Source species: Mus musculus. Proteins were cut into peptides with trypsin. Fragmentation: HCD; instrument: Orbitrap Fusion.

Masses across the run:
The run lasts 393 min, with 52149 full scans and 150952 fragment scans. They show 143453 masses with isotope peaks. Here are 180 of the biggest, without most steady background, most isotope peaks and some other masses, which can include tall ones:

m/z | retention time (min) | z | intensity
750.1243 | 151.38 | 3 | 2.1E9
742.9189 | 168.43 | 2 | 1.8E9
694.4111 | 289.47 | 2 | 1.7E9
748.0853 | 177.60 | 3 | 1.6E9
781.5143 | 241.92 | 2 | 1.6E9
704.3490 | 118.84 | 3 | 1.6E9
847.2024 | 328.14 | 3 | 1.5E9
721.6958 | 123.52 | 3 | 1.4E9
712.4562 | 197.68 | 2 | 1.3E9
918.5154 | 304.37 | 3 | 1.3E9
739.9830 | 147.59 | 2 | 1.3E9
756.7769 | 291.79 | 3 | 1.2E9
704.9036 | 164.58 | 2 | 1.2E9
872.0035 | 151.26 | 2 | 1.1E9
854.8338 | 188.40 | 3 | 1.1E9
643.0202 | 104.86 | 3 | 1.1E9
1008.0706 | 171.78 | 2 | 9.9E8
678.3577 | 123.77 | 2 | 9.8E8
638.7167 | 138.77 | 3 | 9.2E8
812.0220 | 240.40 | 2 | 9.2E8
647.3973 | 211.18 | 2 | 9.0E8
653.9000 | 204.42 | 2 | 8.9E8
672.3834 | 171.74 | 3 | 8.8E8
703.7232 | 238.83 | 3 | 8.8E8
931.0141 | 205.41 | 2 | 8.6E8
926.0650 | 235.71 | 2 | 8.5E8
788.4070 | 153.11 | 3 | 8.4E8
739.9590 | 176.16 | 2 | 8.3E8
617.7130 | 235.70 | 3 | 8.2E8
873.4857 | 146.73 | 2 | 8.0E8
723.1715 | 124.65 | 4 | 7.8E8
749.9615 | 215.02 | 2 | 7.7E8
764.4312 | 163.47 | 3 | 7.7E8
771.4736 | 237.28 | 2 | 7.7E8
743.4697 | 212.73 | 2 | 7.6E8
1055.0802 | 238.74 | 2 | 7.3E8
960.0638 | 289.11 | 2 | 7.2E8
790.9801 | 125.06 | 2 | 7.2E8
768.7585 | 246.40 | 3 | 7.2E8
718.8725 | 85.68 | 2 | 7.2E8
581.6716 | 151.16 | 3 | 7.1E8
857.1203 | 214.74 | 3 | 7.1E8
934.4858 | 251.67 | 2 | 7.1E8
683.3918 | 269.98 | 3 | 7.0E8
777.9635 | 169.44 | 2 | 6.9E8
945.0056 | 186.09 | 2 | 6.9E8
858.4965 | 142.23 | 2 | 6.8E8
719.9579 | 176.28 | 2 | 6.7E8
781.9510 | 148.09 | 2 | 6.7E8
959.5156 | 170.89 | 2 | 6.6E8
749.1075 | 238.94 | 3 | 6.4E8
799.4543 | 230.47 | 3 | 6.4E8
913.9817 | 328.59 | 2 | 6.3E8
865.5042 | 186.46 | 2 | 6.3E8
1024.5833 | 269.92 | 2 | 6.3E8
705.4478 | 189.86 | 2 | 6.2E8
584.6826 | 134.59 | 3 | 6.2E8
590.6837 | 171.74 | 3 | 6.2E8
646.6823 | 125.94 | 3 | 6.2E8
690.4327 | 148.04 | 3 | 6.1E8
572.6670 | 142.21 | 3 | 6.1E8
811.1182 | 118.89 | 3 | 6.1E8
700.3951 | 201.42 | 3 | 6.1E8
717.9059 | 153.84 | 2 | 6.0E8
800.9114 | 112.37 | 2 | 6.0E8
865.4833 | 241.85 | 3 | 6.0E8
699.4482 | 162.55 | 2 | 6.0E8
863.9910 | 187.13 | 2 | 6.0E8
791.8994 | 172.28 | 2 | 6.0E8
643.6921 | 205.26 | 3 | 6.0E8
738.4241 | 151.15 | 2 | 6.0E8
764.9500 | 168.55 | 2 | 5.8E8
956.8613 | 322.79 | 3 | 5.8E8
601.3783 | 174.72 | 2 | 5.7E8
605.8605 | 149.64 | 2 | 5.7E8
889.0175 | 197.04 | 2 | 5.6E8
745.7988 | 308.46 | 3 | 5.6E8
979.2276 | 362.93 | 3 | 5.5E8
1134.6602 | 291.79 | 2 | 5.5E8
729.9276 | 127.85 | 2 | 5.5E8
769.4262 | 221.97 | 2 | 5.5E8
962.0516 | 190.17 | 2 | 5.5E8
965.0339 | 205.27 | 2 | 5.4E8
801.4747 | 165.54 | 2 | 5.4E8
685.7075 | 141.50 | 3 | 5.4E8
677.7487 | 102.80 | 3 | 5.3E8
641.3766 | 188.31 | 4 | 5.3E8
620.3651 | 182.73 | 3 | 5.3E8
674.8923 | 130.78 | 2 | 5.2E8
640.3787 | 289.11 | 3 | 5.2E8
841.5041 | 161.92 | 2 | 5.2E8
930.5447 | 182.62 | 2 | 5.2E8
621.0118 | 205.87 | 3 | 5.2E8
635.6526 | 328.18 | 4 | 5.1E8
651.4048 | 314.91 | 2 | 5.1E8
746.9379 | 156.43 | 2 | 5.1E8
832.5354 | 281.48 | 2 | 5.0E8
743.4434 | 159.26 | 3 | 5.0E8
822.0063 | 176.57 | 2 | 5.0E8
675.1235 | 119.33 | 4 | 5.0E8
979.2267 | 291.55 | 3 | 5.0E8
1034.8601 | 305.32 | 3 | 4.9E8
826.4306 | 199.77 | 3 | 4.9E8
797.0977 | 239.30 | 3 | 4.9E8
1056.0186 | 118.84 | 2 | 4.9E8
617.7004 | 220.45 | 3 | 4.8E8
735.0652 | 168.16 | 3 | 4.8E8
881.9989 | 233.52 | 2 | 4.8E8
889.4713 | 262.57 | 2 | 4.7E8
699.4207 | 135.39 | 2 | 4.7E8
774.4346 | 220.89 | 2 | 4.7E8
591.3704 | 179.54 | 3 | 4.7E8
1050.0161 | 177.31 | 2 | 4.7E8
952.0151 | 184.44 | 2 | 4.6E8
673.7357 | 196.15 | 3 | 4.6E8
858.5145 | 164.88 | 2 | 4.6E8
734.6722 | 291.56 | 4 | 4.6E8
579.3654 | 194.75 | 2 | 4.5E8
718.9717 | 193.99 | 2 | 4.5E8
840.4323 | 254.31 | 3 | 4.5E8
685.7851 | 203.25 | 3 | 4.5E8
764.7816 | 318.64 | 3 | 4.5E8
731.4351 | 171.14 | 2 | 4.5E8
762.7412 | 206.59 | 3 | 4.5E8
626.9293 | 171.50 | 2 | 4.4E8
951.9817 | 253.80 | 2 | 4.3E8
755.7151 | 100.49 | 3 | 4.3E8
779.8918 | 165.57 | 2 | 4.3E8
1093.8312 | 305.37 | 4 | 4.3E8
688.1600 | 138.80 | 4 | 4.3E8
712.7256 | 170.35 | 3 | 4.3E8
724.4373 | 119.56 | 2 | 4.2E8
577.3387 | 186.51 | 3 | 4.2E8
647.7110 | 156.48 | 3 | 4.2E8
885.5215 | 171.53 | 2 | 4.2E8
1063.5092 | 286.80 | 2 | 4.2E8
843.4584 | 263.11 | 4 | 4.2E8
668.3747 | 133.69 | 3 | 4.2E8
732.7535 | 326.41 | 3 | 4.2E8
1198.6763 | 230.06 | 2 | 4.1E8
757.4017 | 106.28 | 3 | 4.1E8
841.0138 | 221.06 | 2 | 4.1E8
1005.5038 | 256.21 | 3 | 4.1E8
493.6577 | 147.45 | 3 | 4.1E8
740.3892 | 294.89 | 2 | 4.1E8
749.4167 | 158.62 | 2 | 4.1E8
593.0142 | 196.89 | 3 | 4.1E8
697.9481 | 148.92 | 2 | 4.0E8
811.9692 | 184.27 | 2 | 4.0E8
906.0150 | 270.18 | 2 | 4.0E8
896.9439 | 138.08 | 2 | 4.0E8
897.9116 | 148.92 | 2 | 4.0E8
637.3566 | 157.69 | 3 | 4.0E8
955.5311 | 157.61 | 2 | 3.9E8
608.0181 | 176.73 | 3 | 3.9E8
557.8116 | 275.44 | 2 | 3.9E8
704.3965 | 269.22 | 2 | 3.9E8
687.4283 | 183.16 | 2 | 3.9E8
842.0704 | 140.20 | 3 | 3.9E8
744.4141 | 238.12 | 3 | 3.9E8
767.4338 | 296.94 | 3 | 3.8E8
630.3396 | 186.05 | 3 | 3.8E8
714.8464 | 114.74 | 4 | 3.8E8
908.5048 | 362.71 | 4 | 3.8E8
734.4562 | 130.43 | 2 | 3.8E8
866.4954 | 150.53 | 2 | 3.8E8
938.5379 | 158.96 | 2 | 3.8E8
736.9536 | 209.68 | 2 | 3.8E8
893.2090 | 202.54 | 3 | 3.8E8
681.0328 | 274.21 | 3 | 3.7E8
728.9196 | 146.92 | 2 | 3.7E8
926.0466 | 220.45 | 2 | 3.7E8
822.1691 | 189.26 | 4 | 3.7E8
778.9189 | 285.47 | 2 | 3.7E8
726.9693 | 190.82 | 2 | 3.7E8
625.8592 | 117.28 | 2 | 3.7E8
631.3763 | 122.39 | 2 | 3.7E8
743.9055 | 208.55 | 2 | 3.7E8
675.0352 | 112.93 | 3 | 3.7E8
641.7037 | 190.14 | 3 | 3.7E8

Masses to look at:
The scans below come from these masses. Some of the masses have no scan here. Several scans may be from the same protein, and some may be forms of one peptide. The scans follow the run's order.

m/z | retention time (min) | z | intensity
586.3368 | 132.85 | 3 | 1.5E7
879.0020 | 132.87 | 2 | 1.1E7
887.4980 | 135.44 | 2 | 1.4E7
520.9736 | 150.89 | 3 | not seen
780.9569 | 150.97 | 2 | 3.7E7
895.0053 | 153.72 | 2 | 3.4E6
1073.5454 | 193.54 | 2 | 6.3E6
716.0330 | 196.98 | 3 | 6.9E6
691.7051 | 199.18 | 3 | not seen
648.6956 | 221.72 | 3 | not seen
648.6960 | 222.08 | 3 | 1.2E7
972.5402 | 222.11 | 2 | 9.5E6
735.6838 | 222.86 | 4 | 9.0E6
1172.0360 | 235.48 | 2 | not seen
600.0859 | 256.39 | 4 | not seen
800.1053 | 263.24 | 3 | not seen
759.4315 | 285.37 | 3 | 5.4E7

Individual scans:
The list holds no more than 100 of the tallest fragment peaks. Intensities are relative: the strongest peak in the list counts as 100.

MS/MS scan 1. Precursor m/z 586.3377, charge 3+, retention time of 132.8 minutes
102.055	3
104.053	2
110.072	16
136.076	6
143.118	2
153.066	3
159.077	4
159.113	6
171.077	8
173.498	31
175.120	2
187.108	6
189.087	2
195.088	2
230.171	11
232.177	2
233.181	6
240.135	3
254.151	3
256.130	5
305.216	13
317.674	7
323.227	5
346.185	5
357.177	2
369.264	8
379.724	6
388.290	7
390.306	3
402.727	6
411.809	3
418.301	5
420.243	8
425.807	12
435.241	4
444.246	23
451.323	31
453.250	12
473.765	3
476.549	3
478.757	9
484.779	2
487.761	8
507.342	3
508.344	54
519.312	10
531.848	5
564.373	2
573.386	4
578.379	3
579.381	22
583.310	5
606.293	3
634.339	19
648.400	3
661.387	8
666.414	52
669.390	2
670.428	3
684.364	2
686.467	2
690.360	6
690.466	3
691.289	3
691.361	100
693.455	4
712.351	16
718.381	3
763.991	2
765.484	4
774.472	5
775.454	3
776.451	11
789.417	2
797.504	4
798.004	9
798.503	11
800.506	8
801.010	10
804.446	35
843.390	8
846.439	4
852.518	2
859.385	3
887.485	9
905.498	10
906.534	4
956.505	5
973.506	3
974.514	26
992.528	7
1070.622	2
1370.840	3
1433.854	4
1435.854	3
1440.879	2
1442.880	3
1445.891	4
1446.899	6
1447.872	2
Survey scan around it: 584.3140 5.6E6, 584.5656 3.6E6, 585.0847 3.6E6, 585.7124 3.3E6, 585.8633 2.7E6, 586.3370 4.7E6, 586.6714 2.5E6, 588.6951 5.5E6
Matched peaks: y1 +K[TMTpro] at 451.323 | y2 +G at 508.344 | y3 +A at 579.381 | y4 +S at 666.414 | y5 +V at 765.484 | y6 +S at 852.518 | y11^2 at 669.390 | b1 +[TMTpro]-D at 420.243 | b2 +V at 519.312 | b3 +D at 634.339 | b4 +G at 691.361 | b5 +L at 804.446 | b6 +T at 905.498 | b7 +S at 992.528 | y4-H2O at 648.400 | b6-H2O at 887.485 | b7-H2O at 974.514 | a5 at 776.451 | SA internal at 159.077 | SV-CO internal at 159.113 | TS-H2O internal at 171.077 | SV internal at 187.108 | TS internal at 189.087 | intact tag at 305.216
Putative peptide: [TMTpro]-DVDGLTSVSAGK[TMTpro]
Match confidence: 99%
Next best: none found
Source protein: C-1-tetrahydrofolate synthase, cytoplasmic (Mthfd1, Q922D8)

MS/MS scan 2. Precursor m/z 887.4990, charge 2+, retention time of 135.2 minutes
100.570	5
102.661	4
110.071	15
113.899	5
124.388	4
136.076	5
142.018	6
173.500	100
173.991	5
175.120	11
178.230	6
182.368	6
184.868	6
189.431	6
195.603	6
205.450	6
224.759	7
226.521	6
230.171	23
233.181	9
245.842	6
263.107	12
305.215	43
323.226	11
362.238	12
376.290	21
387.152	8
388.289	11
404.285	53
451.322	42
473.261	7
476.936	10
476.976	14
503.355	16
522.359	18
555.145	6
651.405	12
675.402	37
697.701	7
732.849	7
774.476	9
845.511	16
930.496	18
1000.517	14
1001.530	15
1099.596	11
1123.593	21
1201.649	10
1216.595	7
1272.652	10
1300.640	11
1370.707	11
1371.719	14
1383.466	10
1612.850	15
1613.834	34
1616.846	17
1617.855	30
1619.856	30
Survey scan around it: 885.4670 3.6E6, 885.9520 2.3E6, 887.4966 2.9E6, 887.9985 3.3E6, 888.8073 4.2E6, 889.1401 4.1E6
Matched peaks: y1 +K[TMTpro] at 451.322 | y2 +A at 522.359 | y3 +E at 651.405 | y6 +AYD at 1000.517 | y7 +V at 1099.596 | y10 +VGD at 1370.707 | b1 +[TMTpro]-V at 404.285 | b2 +V at 503.355 | b4 +GD at 675.402 | b5 +V at 774.476 | b6 +A at 845.511 | b8 +YD at 1123.593 | a1 at 376.290 | imm Y at 136.076 | intact tag at 305.215 | y10 isotope at 1371.719
Putative peptide: [TMTpro]-VVGDVAYDEAK[TMTpro]
Match confidence: 99%
Next best: none found
Source protein: C-1-tetrahydrofolate synthase, cytoplasmic (Mthfd1, Q922D8)

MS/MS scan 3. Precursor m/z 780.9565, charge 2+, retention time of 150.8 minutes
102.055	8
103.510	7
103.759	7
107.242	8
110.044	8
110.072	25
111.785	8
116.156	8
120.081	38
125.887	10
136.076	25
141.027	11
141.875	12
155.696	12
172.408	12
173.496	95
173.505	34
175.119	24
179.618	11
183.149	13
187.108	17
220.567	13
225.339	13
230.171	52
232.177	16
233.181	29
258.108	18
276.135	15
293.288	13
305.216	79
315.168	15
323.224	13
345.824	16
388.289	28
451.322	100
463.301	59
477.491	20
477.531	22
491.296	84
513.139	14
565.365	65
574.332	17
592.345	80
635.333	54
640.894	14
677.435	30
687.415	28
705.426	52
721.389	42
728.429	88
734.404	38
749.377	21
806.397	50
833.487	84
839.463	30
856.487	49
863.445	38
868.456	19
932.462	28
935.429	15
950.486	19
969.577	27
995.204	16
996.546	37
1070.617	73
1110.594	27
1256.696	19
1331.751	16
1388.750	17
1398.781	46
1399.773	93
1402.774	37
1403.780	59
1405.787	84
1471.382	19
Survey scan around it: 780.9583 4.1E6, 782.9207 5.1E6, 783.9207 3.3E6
Matched peaks: y1 +K[TMTpro] at 451.322 | y2 +N at 565.365 | y3 +Y at 728.429 | y4 +Q at 856.487 | y5 +I at 969.577 | y6 +T at 1070.617 | b1 +[TMTpro]-W at 491.296 | b2 +T at 592.345 | b3 +I at 705.426 | b4 +Q at 833.487 | b5 +Y at 996.546 | b6 +N at 1110.594 | y4-NH3 at 839.463 | b2-H2O at 574.332 | b3-H2O at 687.415 | a1 at 463.301 | a3 at 677.435 | imm Y at 136.076 | intact tag at 305.216
Putative peptide: [TMTpro]-WTIQYNK[TMTpro]
Match confidence: 99%
Next best: none found
Source protein: C-1-tetrahydrofolate synthase, cytoplasmic (Mthfd1, Q922D8)

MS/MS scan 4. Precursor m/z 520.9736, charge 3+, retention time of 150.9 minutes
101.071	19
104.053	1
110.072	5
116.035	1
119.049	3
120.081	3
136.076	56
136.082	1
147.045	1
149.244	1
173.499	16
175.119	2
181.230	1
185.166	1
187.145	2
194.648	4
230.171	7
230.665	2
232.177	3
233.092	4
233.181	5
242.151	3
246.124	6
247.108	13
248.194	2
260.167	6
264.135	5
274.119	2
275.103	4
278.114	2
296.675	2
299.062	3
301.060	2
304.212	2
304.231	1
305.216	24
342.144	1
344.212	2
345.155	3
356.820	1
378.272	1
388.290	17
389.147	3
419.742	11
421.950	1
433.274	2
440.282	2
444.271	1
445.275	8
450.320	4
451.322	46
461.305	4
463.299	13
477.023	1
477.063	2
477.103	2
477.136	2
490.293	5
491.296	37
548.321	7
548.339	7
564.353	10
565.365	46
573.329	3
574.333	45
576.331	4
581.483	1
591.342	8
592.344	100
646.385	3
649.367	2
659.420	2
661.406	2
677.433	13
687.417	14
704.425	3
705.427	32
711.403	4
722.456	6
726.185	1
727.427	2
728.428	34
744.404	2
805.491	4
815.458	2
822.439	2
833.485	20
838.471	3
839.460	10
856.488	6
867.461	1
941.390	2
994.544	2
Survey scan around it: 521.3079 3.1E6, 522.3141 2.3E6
Same neutral mass as scan 3, at another charge and at about the same time. The peaks in common include scan 3's b1, b2, b3, b4, y1, y2, y3 and y4.
Matched peaks: y1 +K[TMTpro] at 451.322 | y2 +N at 565.365 | y3 +Y at 728.428 | y4 +Q at 856.488 | b1 +[TMTpro]-W at 491.296 | b2 +T at 592.344 | b3 +I at 705.427 | b4 +Q at 833.485 | y2-NH3 at 548.339 | y3-NH3 at 711.403 | y4-NH3 at 839.460 | b2-H2O at 574.333 | b3-H2O at 687.417 | a1 at 463.299 | a2 at 564.353 | a3 at 677.433 | a4 at 805.491 | IQ internal at 242.151 | YN internal at 278.114 | imm Q at 101.071 | imm Y at 136.076 | intact tag at 305.216
Putative peptide: [TMTpro]-WTIQYNK[TMTpro]
Match confidence: 99%
Next best: none found
Source protein: C-1-tetrahydrofolate synthase, cytoplasmic (Mthfd1, Q922D8)

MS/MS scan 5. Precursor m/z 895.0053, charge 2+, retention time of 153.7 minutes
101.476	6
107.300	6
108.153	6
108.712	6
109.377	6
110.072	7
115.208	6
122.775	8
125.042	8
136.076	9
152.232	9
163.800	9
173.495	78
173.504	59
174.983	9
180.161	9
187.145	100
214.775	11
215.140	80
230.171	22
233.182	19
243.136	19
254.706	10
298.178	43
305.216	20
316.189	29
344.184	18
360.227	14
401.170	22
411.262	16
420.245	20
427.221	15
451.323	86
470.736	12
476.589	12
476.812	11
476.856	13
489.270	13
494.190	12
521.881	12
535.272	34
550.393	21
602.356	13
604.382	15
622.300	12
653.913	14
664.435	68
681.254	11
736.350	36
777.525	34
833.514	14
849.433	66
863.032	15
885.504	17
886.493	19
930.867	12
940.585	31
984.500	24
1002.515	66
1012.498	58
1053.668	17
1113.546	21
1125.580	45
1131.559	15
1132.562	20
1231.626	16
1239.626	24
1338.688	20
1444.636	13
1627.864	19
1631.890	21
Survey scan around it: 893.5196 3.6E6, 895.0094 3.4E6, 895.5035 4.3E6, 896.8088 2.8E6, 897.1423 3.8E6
Matched peaks: y1 +K[TMTpro] at 451.323 | y2 +V at 550.393 | y3 +N at 664.435 | y4 +I at 777.525 | y5 +Y at 940.585 | y6 +L at 1053.668 | b1 +[TMTpro]-D at 420.245 | b2 +D at 535.272 | b3 +S at 622.300 | b4 +N at 736.350 | b5 +L at 849.433 | b6 +Y at 1012.498 | b7 +I at 1125.580 | b8 +N at 1239.626 | b9 +V at 1338.688 | a6 at 984.500 | prec-NH3^2 at 886.493 | imm Y at 136.076 | intact tag at 305.216
Putative peptide: [TMTpro]-DDSNLYINVK[TMTpro]
Match confidence: 99%
Next best: none found
Source protein: C-1-tetrahydrofolate synthase, cytoplasmic (Mthfd1, Q922D8)

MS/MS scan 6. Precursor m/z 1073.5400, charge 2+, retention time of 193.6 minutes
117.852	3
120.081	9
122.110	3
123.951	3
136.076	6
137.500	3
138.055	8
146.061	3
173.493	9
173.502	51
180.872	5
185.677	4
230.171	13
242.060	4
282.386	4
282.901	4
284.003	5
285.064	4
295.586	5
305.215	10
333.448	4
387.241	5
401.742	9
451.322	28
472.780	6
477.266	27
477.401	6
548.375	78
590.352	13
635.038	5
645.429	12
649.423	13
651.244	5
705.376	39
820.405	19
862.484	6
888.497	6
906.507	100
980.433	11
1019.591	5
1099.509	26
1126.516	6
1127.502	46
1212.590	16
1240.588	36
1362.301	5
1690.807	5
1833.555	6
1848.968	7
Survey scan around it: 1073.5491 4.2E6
Matched peaks: y1 +K[TMTpro] at 451.322 | y2 +P at 548.375 | y3 +T at 649.423 | y5 +PC[Carbamidomethyl] at 906.507 | y6 +I at 1019.591 | b2 +[TMTpro]-GD at 477.266 | b3 +L at 590.352 | b4 +N[Deamidated] at 705.376 | b5 +D at 820.405 | b6 +C[Carbamidomethyl] at 980.433 | b7 +F at 1127.502 | b8 +I at 1240.588 | y5-H2O at 888.497 | a7 at 1099.509 | a8 at 1212.590 | imm F at 120.081 | intact tag at 305.215
Putative peptide: [TMTpro]-GDLN[Deamidated]DC[Carbamidomethyl]FIPC[Carbamidomethyl]TPK[TMTpro]
Match confidence: 99%
Next best: none found
Source protein: C-1-tetrahydrofolate synthase, cytoplasmic (Mthfd1, Q922D8)

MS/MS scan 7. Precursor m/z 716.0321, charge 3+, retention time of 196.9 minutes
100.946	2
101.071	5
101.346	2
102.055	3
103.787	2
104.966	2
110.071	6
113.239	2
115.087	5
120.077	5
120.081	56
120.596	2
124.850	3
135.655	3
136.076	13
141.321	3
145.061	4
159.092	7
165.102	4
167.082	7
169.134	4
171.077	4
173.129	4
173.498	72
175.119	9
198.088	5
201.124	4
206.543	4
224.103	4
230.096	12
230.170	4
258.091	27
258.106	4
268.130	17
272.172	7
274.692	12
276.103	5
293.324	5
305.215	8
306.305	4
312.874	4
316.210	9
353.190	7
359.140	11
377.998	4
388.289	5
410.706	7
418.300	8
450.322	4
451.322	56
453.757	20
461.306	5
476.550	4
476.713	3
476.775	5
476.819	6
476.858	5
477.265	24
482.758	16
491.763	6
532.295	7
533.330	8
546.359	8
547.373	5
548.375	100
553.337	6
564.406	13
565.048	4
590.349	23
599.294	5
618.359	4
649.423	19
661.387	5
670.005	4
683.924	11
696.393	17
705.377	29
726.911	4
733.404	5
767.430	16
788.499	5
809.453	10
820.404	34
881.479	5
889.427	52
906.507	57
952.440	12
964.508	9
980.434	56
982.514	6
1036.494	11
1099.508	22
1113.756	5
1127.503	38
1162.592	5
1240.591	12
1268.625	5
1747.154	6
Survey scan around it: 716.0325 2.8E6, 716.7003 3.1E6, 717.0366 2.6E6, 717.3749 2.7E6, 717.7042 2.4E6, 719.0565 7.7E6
The same neutral mass as scan 6, at another charge, but 3 min later. Shared peaks include that scan's b5, b6, b7, b8, y1, y2, y3 and y5.
Matched peaks: y1 +K[TMTpro] at 451.322 | y2 +P at 548.375 | y2^2 at 274.692 | y3 +T at 649.423 | y4 +C[Carbamidomethyl] at 809.453 | y5 +P at 906.507 | y5^2 at 453.757 | b2 +[TMTpro]-GD at 477.265 | b3 +L at 590.349 | b4 +N[Deamidated] at 705.377 | b5 +D at 820.404 | b6 +C[Carbamidomethyl] at 980.434 | b7 +F at 1127.503 | b8 +I at 1240.591 | y3-H2O^2 at 316.210 | a6 at 952.440 | a7 at 1099.508 | PC[Carbamidomethyl]-CO internal at 230.096 | PC[Carbamidomethyl] internal at 258.091 | PC[Carbamidomethyl]T internal at 359.140 | imm F at 120.081 | intact tag at 305.215
Putative peptide: [TMTpro]-GDLN[Deamidated]DC[Carbamidomethyl]FIPC[Carbamidomethyl]TPK[TMTpro]
Match confidence: 99%
Next best: none found
Source protein: C-1-tetrahydrofolate synthase, cytoplasmic (Mthfd1, Q922D8)

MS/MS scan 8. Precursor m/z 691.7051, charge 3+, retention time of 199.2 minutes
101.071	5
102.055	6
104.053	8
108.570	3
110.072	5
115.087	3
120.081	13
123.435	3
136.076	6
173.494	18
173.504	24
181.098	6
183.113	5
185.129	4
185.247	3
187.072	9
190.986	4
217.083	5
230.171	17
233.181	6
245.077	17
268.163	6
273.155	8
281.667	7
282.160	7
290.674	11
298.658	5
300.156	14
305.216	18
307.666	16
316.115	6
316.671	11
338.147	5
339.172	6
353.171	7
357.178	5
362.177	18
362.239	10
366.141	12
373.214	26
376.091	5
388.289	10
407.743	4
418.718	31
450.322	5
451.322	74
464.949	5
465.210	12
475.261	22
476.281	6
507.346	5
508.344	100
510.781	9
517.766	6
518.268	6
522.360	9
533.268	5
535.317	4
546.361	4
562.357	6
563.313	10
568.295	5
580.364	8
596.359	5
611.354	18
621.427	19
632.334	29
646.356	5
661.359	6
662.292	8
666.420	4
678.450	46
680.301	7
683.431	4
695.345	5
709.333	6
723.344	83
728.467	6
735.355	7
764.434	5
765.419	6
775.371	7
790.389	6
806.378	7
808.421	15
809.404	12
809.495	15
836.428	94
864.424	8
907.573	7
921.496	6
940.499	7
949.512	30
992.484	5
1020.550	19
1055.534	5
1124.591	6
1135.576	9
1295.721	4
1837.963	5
Matched peaks: y1 +K[TMTpro] at 451.322 | y2 +G at 508.344 | y3 +L at 621.427 | y4 +G at 678.450 | y5 +M at 809.495 | y8 +ADE at 1124.591 | b1 +[TMTpro]-G at 362.239 | b2 +N at 476.281 | b3 +S at 563.313 | b4 +C[Carbamidomethyl] at 723.344 | b5 +I at 836.428 | b6 +L at 949.512 | b7 +A at 1020.550 | b8 +D at 1135.576 | a3 at 535.317 | a4 at 695.345 | LA internal at 185.129 | AD internal at 187.072 | DE-CO internal at 217.083 | DE internal at 245.077 | LAD internal at 300.156 | ADE internal at 316.115 | imm E at 102.055 | imm M at 104.053 | intact tag at 305.216
Putative peptide: [TMTpro]-GNSC[Carbamidomethyl]ILADEMGLGK[TMTpro]
Match confidence: 99%
Next best: none found
Source protein: Chromodomain-helicase-DNA-binding protein 1 (Chd1, P40201)

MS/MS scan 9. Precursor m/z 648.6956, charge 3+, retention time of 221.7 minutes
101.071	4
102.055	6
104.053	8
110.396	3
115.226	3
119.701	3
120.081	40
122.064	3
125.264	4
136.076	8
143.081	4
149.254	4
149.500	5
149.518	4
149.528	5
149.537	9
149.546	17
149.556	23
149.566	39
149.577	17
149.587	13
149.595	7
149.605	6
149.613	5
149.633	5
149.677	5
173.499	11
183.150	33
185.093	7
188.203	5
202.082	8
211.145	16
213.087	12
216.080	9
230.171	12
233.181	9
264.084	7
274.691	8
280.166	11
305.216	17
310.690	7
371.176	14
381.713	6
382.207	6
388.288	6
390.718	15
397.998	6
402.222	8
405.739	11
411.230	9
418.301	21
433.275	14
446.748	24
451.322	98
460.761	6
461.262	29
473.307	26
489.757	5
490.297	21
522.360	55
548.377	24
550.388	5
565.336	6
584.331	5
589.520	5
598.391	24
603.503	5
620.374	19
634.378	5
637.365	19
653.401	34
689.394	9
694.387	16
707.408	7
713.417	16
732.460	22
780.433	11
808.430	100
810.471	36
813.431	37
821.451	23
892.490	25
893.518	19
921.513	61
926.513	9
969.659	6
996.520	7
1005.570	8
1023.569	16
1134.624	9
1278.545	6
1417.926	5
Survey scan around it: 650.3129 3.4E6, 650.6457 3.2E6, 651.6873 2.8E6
Matched peaks: y1 +K[TMTpro] at 451.322 | y2 +A at 522.360 | y3 +M at 653.401 | y4 +C[Carbamidomethyl] at 813.431 | y5 +I at 926.513 | y6 +P at 1023.569 | b1 +[TMTpro]-Q at 433.275 | b2 +G at 490.297 | b3 +F at 637.365 | b4 +G at 694.387 | b5 +N at 808.430 | b6 +L at 921.513 | a5 at 780.433 | a6 at 893.518 | PIC[Carbamidomethyl] internal at 371.176 | GNLP internal at 382.207 | imm Q at 101.071 | imm M at 104.053 | imm F at 120.081 | intact tag at 305.216
Putative peptide: [TMTpro]-QGFGNLPIC[Carbamidomethyl]MAK[TMTpro]
Match confidence: 99%
Next best: none found
Source protein: C-1-tetrahydrofolate synthase, cytoplasmic (Mthfd1, Q922D8) (or a close relative)

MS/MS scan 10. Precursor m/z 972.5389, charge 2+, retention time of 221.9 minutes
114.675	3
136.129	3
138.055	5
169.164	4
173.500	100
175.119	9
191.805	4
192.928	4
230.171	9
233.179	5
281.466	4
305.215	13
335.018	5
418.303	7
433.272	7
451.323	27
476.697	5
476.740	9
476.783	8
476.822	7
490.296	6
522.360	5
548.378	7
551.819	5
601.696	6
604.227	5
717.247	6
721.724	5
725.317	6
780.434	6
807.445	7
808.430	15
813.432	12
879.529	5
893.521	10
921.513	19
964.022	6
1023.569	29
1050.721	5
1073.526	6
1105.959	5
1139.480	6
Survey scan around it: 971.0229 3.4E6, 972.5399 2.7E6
The same neutral mass as scan 9, at another charge and at about the same time. Recurring here: that scan's b1, b2, b5, b6, y1, y2, y4 and y6.
Matched peaks: y1 +K[TMTpro] at 451.323 | y2 +A at 522.360 | y4 +C[Carbamidomethyl]M at 813.432 | y6 +PI at 1023.569 | b1 +[TMTpro]-Q at 433.272 | b2 +G at 490.296 | b5 +FGN at 808.430 | b6 +L at 921.513 | a5 at 780.434 | a6 at 893.521 | prec-NH3^2 at 964.022 | intact tag at 305.215
Putative peptide: [TMTpro]-QGFGNLPIC[Carbamidomethyl]MAK[TMTpro]
Match confidence: 99%
Next best: none found
Source protein: C-1-tetrahydrofolate synthase, cytoplasmic (Mthfd1, Q922D8) (or a close relative)

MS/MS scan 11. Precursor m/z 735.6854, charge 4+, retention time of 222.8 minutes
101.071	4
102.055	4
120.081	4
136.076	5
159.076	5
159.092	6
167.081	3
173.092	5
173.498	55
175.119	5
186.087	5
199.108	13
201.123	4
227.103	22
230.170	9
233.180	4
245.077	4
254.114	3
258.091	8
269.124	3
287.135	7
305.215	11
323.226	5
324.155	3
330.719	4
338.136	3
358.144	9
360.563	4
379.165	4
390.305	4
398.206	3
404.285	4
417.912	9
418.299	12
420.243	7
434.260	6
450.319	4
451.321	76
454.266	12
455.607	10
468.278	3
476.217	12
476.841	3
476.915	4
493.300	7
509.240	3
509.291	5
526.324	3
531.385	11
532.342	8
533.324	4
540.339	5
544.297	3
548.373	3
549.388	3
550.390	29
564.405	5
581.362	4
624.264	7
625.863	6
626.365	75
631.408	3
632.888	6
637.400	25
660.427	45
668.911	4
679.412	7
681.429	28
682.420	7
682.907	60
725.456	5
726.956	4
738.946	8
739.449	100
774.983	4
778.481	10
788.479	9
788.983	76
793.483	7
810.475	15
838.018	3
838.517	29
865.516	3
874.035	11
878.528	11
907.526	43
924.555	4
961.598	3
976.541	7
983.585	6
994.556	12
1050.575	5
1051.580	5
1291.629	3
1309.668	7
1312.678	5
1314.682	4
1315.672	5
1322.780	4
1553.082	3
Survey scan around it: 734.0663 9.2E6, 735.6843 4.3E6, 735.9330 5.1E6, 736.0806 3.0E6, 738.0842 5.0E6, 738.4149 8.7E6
Matched peaks: y1 +K[TMTpro] at 451.321 | y2 +V at 550.390 | y3 +M at 681.429 | y4 +E at 810.475 | y5 +P at 907.526 | y5^2 at 454.266 | b1 +[TMTpro]-E at 434.260 | b2 +V at 533.324 | b4^2 +NK[TMTpro] at 540.339 | b6^2 +GD at 626.365 | b7^2 +I at 682.907 | b8^2 +L at 739.449 | b9^2 +V at 788.983 | b10^2 +V at 838.517 | b11^2 +A at 874.035 | b12^2 +T at 924.555 | y6-H2O^2 at 509.291 | b11-NH3^2 at 865.516 | TG internal at 159.076 | AT internal at 173.092 | GQ internal at 186.087 | PE-CO internal at 199.108 | PE internal at 227.103 | TGQ-H2O internal at 269.124 | TGQ internal at 287.135 | PEM internal at 358.144 | imm Q at 101.071 | imm E at 102.055 | intact tag at 305.215
Putative peptide: [TMTpro]-EVNK[TMTpro]GDILVVATGQPEMVK[TMTpro]
Match confidence: 99%
Next best: none found
Source protein: C-1-tetrahydrofolate synthase, cytoplasmic (Mthfd1, Q922D8)

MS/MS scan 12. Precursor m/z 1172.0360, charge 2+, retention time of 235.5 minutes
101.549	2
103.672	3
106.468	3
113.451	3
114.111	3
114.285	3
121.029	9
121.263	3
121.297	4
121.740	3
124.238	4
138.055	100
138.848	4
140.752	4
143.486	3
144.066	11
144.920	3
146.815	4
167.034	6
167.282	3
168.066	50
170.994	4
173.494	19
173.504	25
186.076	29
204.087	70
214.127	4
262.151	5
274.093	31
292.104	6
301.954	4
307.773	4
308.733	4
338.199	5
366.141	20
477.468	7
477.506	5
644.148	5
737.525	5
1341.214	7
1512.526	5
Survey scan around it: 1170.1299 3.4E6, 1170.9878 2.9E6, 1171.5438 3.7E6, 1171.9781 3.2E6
Matched peaks: no assignments
Putative peptide: not identified

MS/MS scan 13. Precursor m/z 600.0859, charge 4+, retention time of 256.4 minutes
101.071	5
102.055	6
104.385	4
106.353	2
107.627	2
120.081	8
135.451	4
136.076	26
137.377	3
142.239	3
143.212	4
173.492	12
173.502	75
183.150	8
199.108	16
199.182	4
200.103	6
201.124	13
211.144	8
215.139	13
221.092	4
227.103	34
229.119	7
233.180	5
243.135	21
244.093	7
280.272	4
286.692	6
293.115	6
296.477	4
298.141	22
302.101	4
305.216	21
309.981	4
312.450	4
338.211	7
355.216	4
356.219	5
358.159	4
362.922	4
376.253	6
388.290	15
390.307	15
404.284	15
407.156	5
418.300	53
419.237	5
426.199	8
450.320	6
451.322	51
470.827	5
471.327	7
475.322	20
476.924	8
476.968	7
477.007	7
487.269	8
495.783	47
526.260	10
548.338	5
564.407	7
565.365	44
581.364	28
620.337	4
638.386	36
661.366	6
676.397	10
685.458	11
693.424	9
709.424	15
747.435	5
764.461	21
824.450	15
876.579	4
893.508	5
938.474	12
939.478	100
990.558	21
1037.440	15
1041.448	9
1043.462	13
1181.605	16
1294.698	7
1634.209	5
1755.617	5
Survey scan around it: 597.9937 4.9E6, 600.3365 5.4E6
Matched peaks: y1 +K[TMTpro] at 451.322 | y2 +N at 565.365 | y3 +Q at 693.424 | y4 +A at 764.461 | y5 +E at 893.508 | y6 +P at 990.558 | y6^2 at 495.783 | b1 +[TMTpro]-I at 418.300 | b2 +Y at 581.364 | b3 +G at 638.386 | b4 +A at 709.424 | b5 +D at 824.450 | b6 +D at 939.478 | b8 +IE at 1181.605 | b9 +L at 1294.698 | y2-NH3 at 548.338 | y3-NH3 at 676.397 | y4-NH3 at 747.435 | y6-NH3^2 at 487.269 | a1 at 390.307 | LP-CO internal at 183.150 | PE-CO internal at 199.108 | AQ internal at 200.103 | DI-CO internal at 201.124 | LP internal at 211.144 | IE-CO internal at 215.139 | YG internal at 221.092 | PE internal at 227.103 | DI internal at 229.119 | IE internal at 243.135 | GAD internal at 244.093 | PEA internal at 298.141 | ADD internal at 302.101 | IEL-H2O internal at 338.211 | IEL internal at 356.219 | YGAD internal at 407.156 | PEAQ internal at 426.199 | imm Q at 101.071 | imm E at 102.055 | imm Y at 136.076 | intact tag at 305.216
Putative peptide: [TMTpro]-IYGADDIELLPEAQNK[TMTpro]
Match confidence: 99%
Next best: none found
Source protein: C-1-tetrahydrofolate synthase, cytoplasmic (Mthfd1, Q922D8)

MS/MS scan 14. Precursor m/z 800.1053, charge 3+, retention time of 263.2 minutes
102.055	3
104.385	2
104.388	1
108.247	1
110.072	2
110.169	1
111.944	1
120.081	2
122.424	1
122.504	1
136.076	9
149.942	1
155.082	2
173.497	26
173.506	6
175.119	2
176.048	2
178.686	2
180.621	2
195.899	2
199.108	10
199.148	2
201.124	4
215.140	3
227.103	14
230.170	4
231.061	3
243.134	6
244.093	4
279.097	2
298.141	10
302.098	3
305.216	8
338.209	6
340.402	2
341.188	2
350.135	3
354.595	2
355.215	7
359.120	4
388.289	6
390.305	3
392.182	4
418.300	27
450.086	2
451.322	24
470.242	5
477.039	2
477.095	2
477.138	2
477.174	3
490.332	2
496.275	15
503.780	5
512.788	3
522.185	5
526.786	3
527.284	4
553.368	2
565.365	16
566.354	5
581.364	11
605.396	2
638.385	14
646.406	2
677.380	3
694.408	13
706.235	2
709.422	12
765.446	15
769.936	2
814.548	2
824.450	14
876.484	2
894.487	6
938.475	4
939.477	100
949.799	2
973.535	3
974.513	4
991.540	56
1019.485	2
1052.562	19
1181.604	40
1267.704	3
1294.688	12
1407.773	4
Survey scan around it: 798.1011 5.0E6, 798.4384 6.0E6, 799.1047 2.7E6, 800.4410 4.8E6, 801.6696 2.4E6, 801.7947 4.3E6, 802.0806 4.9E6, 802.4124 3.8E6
Relative to scan 13, the neutral mass is about 0.98 Da heavier. The peaks in common include scan 13's b3, b4, b5, b6, b8, b9, y1 and y2. Moved by the same mass, divided by the ion's charge: that scan's y3 to 694.408, y4 to 765.446, y5 to 894.487, y6 to 991.540, y6^2 to 496.275.
Matched peaks: y1 +K[TMTpro] at 451.322 | y2 +N at 565.365 | y3 +Q[Deamidated] at 694.408 | y4 +A at 765.446 | y5 +E at 894.487 | y6 +P at 991.540 | y6^2 at 496.275 | b1 +[TMTpro]-I at 418.300 | b2 +Y at 581.364 | b3 +G at 638.385 | b4 +A at 709.422 | b5 +D at 824.450 | b6 +D at 939.477 | b7 +I at 1052.562 | b8 +E at 1181.604 | b9 +L at 1294.688 | b10 +L at 1407.773 | y3-NH3 at 677.380 | y5-H2O at 876.484 | y6-H2O at 973.535 | y6-NH3 at 974.513 | a1 at 390.305 | a2 at 553.368 | PE-CO internal at 199.108 | IE-CO internal at 215.140 | PE internal at 227.103 | DD internal at 231.061 | IE internal at 243.134 | Q[Deamidated]N internal at 244.093 | PEA internal at 298.141 | ADD internal at 302.098 | GADD internal at 359.120 | imm E at 102.055 | imm Y at 136.076 | intact tag at 305.216
Putative peptide: [TMTpro]-IYGADDIELLPEAQ[Deamidated]NK[TMTpro]
Match confidence: 65%
Next best: [TMTpro]-IYGADDIELLPEAQN[Deamidated]K[TMTpro], 30%
Too few site-determining ions to place the modification firmly.
Source protein: C-1-tetrahydrofolate synthase, cytoplasmic (Mthfd1, Q922D8)

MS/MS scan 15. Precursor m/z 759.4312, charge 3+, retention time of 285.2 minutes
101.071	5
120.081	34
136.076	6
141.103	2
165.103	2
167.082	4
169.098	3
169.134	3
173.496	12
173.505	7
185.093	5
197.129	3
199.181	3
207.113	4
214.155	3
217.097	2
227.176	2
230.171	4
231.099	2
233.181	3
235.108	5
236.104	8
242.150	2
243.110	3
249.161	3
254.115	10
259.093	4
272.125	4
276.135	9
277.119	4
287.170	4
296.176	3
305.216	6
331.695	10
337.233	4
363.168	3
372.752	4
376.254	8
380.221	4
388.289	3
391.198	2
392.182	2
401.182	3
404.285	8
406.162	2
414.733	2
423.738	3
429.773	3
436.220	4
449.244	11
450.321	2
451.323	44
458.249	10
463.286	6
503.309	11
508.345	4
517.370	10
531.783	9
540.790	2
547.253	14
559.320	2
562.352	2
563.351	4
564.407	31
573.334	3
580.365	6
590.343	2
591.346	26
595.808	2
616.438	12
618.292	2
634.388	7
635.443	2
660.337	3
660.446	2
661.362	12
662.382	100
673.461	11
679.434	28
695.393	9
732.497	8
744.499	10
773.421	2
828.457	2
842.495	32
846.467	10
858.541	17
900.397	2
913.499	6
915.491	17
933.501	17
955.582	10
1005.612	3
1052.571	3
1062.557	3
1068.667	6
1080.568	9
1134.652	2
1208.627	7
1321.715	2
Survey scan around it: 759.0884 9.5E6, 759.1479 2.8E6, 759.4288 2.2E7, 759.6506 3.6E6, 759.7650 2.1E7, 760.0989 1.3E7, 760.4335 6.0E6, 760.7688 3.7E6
Matched peaks: y1 +K[TMTpro] at 451.323 | y2 +L at 564.407 | y3 +D at 679.434 | y4 +Y at 842.495 | y5 +L at 955.582 | y6 +L at 1068.667 | b1 +[TMTpro]-A at 376.254 | b2 +S at 463.286 | b3 +Q at 591.346 | b4 +A at 662.382 | b6 +PS at 846.467 | b7 +S at 933.501 | b8 +F at 1080.568 | b9 +Q at 1208.627 | b10 +L at 1321.715 | b3-H2O at 573.334 | b6-H2O at 828.457 | b7-H2O at 915.491 | b8-H2O at 1062.557 | a3 at 563.351 | a4 at 634.388 | a8 at 1052.571 | AP-CO internal at 141.103 | PS-H2O internal at 167.082 | AP internal at 169.098 | PS internal at 185.093 | LL-CO internal at 199.181 | SF-CO internal at 207.113 | QL-CO internal at 214.155 | SF-H2O internal at 217.097 | LL internal at 227.176 | SF internal at 235.108 | QL internal at 242.150 | PSS-H2O internal at 254.115 | PSS internal at 272.125 | FQ internal at 276.135 | SFQ internal at 363.168 | LYD internal at 392.182 | PSSFQ internal at 547.253 | PSSFQL internal at 660.337 | imm Q at 101.071 | imm F at 120.081 | imm Y at 136.076 | intact tag at 305.216
Putative peptide: [TMTpro]-ASQAPSSFQLLYDLK[TMTpro]
Match confidence: 99%
Next best: none found
Source protein: C-1-tetrahydrofolate synthase, cytoplasmic (Mthfd1, Q922D8)
Looks chimeric with: [TMTpro]-VLVGANFEEVAFDEK[TMTpro], 3+, precursor 759.09. Ions: b2 at 517.370 | y2 at 580.365 | b3 at 616.438 | b4 at 673.461 | y3 at 695.393 | b5 at 744.499 | b6 at 858.541 | y5 at 913.499 | b7 at 1005.612 | b8 at 1134.652

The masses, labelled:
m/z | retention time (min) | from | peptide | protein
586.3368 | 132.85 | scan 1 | [TMTpro]-DVDGLTSVSAGK[TMTpro] | Mthfd1
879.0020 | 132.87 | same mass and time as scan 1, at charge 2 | [TMTpro]-DVDGLTSVSAGK[TMTpro] | Mthfd1
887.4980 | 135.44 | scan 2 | [TMTpro]-VVGDVAYDEAK[TMTpro] | Mthfd1
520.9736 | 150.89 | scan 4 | [TMTpro]-WTIQYNK[TMTpro] | Mthfd1
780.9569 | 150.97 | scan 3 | [TMTpro]-WTIQYNK[TMTpro] | Mthfd1
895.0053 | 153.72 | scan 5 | [TMTpro]-DDSNLYINVK[TMTpro] | Mthfd1
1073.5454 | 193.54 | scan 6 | [TMTpro]-GDLN[Deamidated]DC[Carbamidomethyl]FIPC[Carbamidomethyl]TPK[TMTpro] | Mthfd1
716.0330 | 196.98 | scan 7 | [TMTpro]-GDLN[Deamidated]DC[Carbamidomethyl]FIPC[Carbamidomethyl]TPK[TMTpro] | Mthfd1
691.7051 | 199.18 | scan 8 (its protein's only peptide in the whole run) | [TMTpro]-GNSC[Carbamidomethyl]ILADEMGLGK[TMTpro] | Chd1 (rests on one peptide)
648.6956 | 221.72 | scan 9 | [TMTpro]-QGFGNLPIC[Carbamidomethyl]MAK[TMTpro] | Mthfd1 (or a close relative)
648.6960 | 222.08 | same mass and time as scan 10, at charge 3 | [TMTpro]-QGFGNLPIC[Carbamidomethyl]MAK[TMTpro] | Mthfd1 (or a close relative)
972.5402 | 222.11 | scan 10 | [TMTpro]-QGFGNLPIC[Carbamidomethyl]MAK[TMTpro] | Mthfd1 (or a close relative)
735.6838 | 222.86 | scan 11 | [TMTpro]-EVNK[TMTpro]GDILVVATGQPEMVK[TMTpro] | Mthfd1
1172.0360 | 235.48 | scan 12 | no label | -
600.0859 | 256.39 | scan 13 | [TMTpro]-IYGADDIELLPEAQNK[TMTpro] | Mthfd1
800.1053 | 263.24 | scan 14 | [TMTpro]-IYGADDIELLPEAQ[Deamidated]NK[TMTpro] (site uncertain) | Mthfd1
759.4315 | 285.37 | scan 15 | [TMTpro]-ASQAPSSFQLLYDLK[TMTpro] | Mthfd1

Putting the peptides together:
- Scans 1, 2, 3, 4, 5, 6, 7, 9, 10, 11, 13, 14 and 15: 9 peptides of C-1-tetrahydrofolate synthase, cytoplasmic (Mthfd1, Q922D8). These scans cover residues 47-56, 123-134, 138-150, 205-223, 252-262, 303-309, 805-819, 833-848 and 855-866 of its 935 residues. 1 of the peptides could also come from a close relative.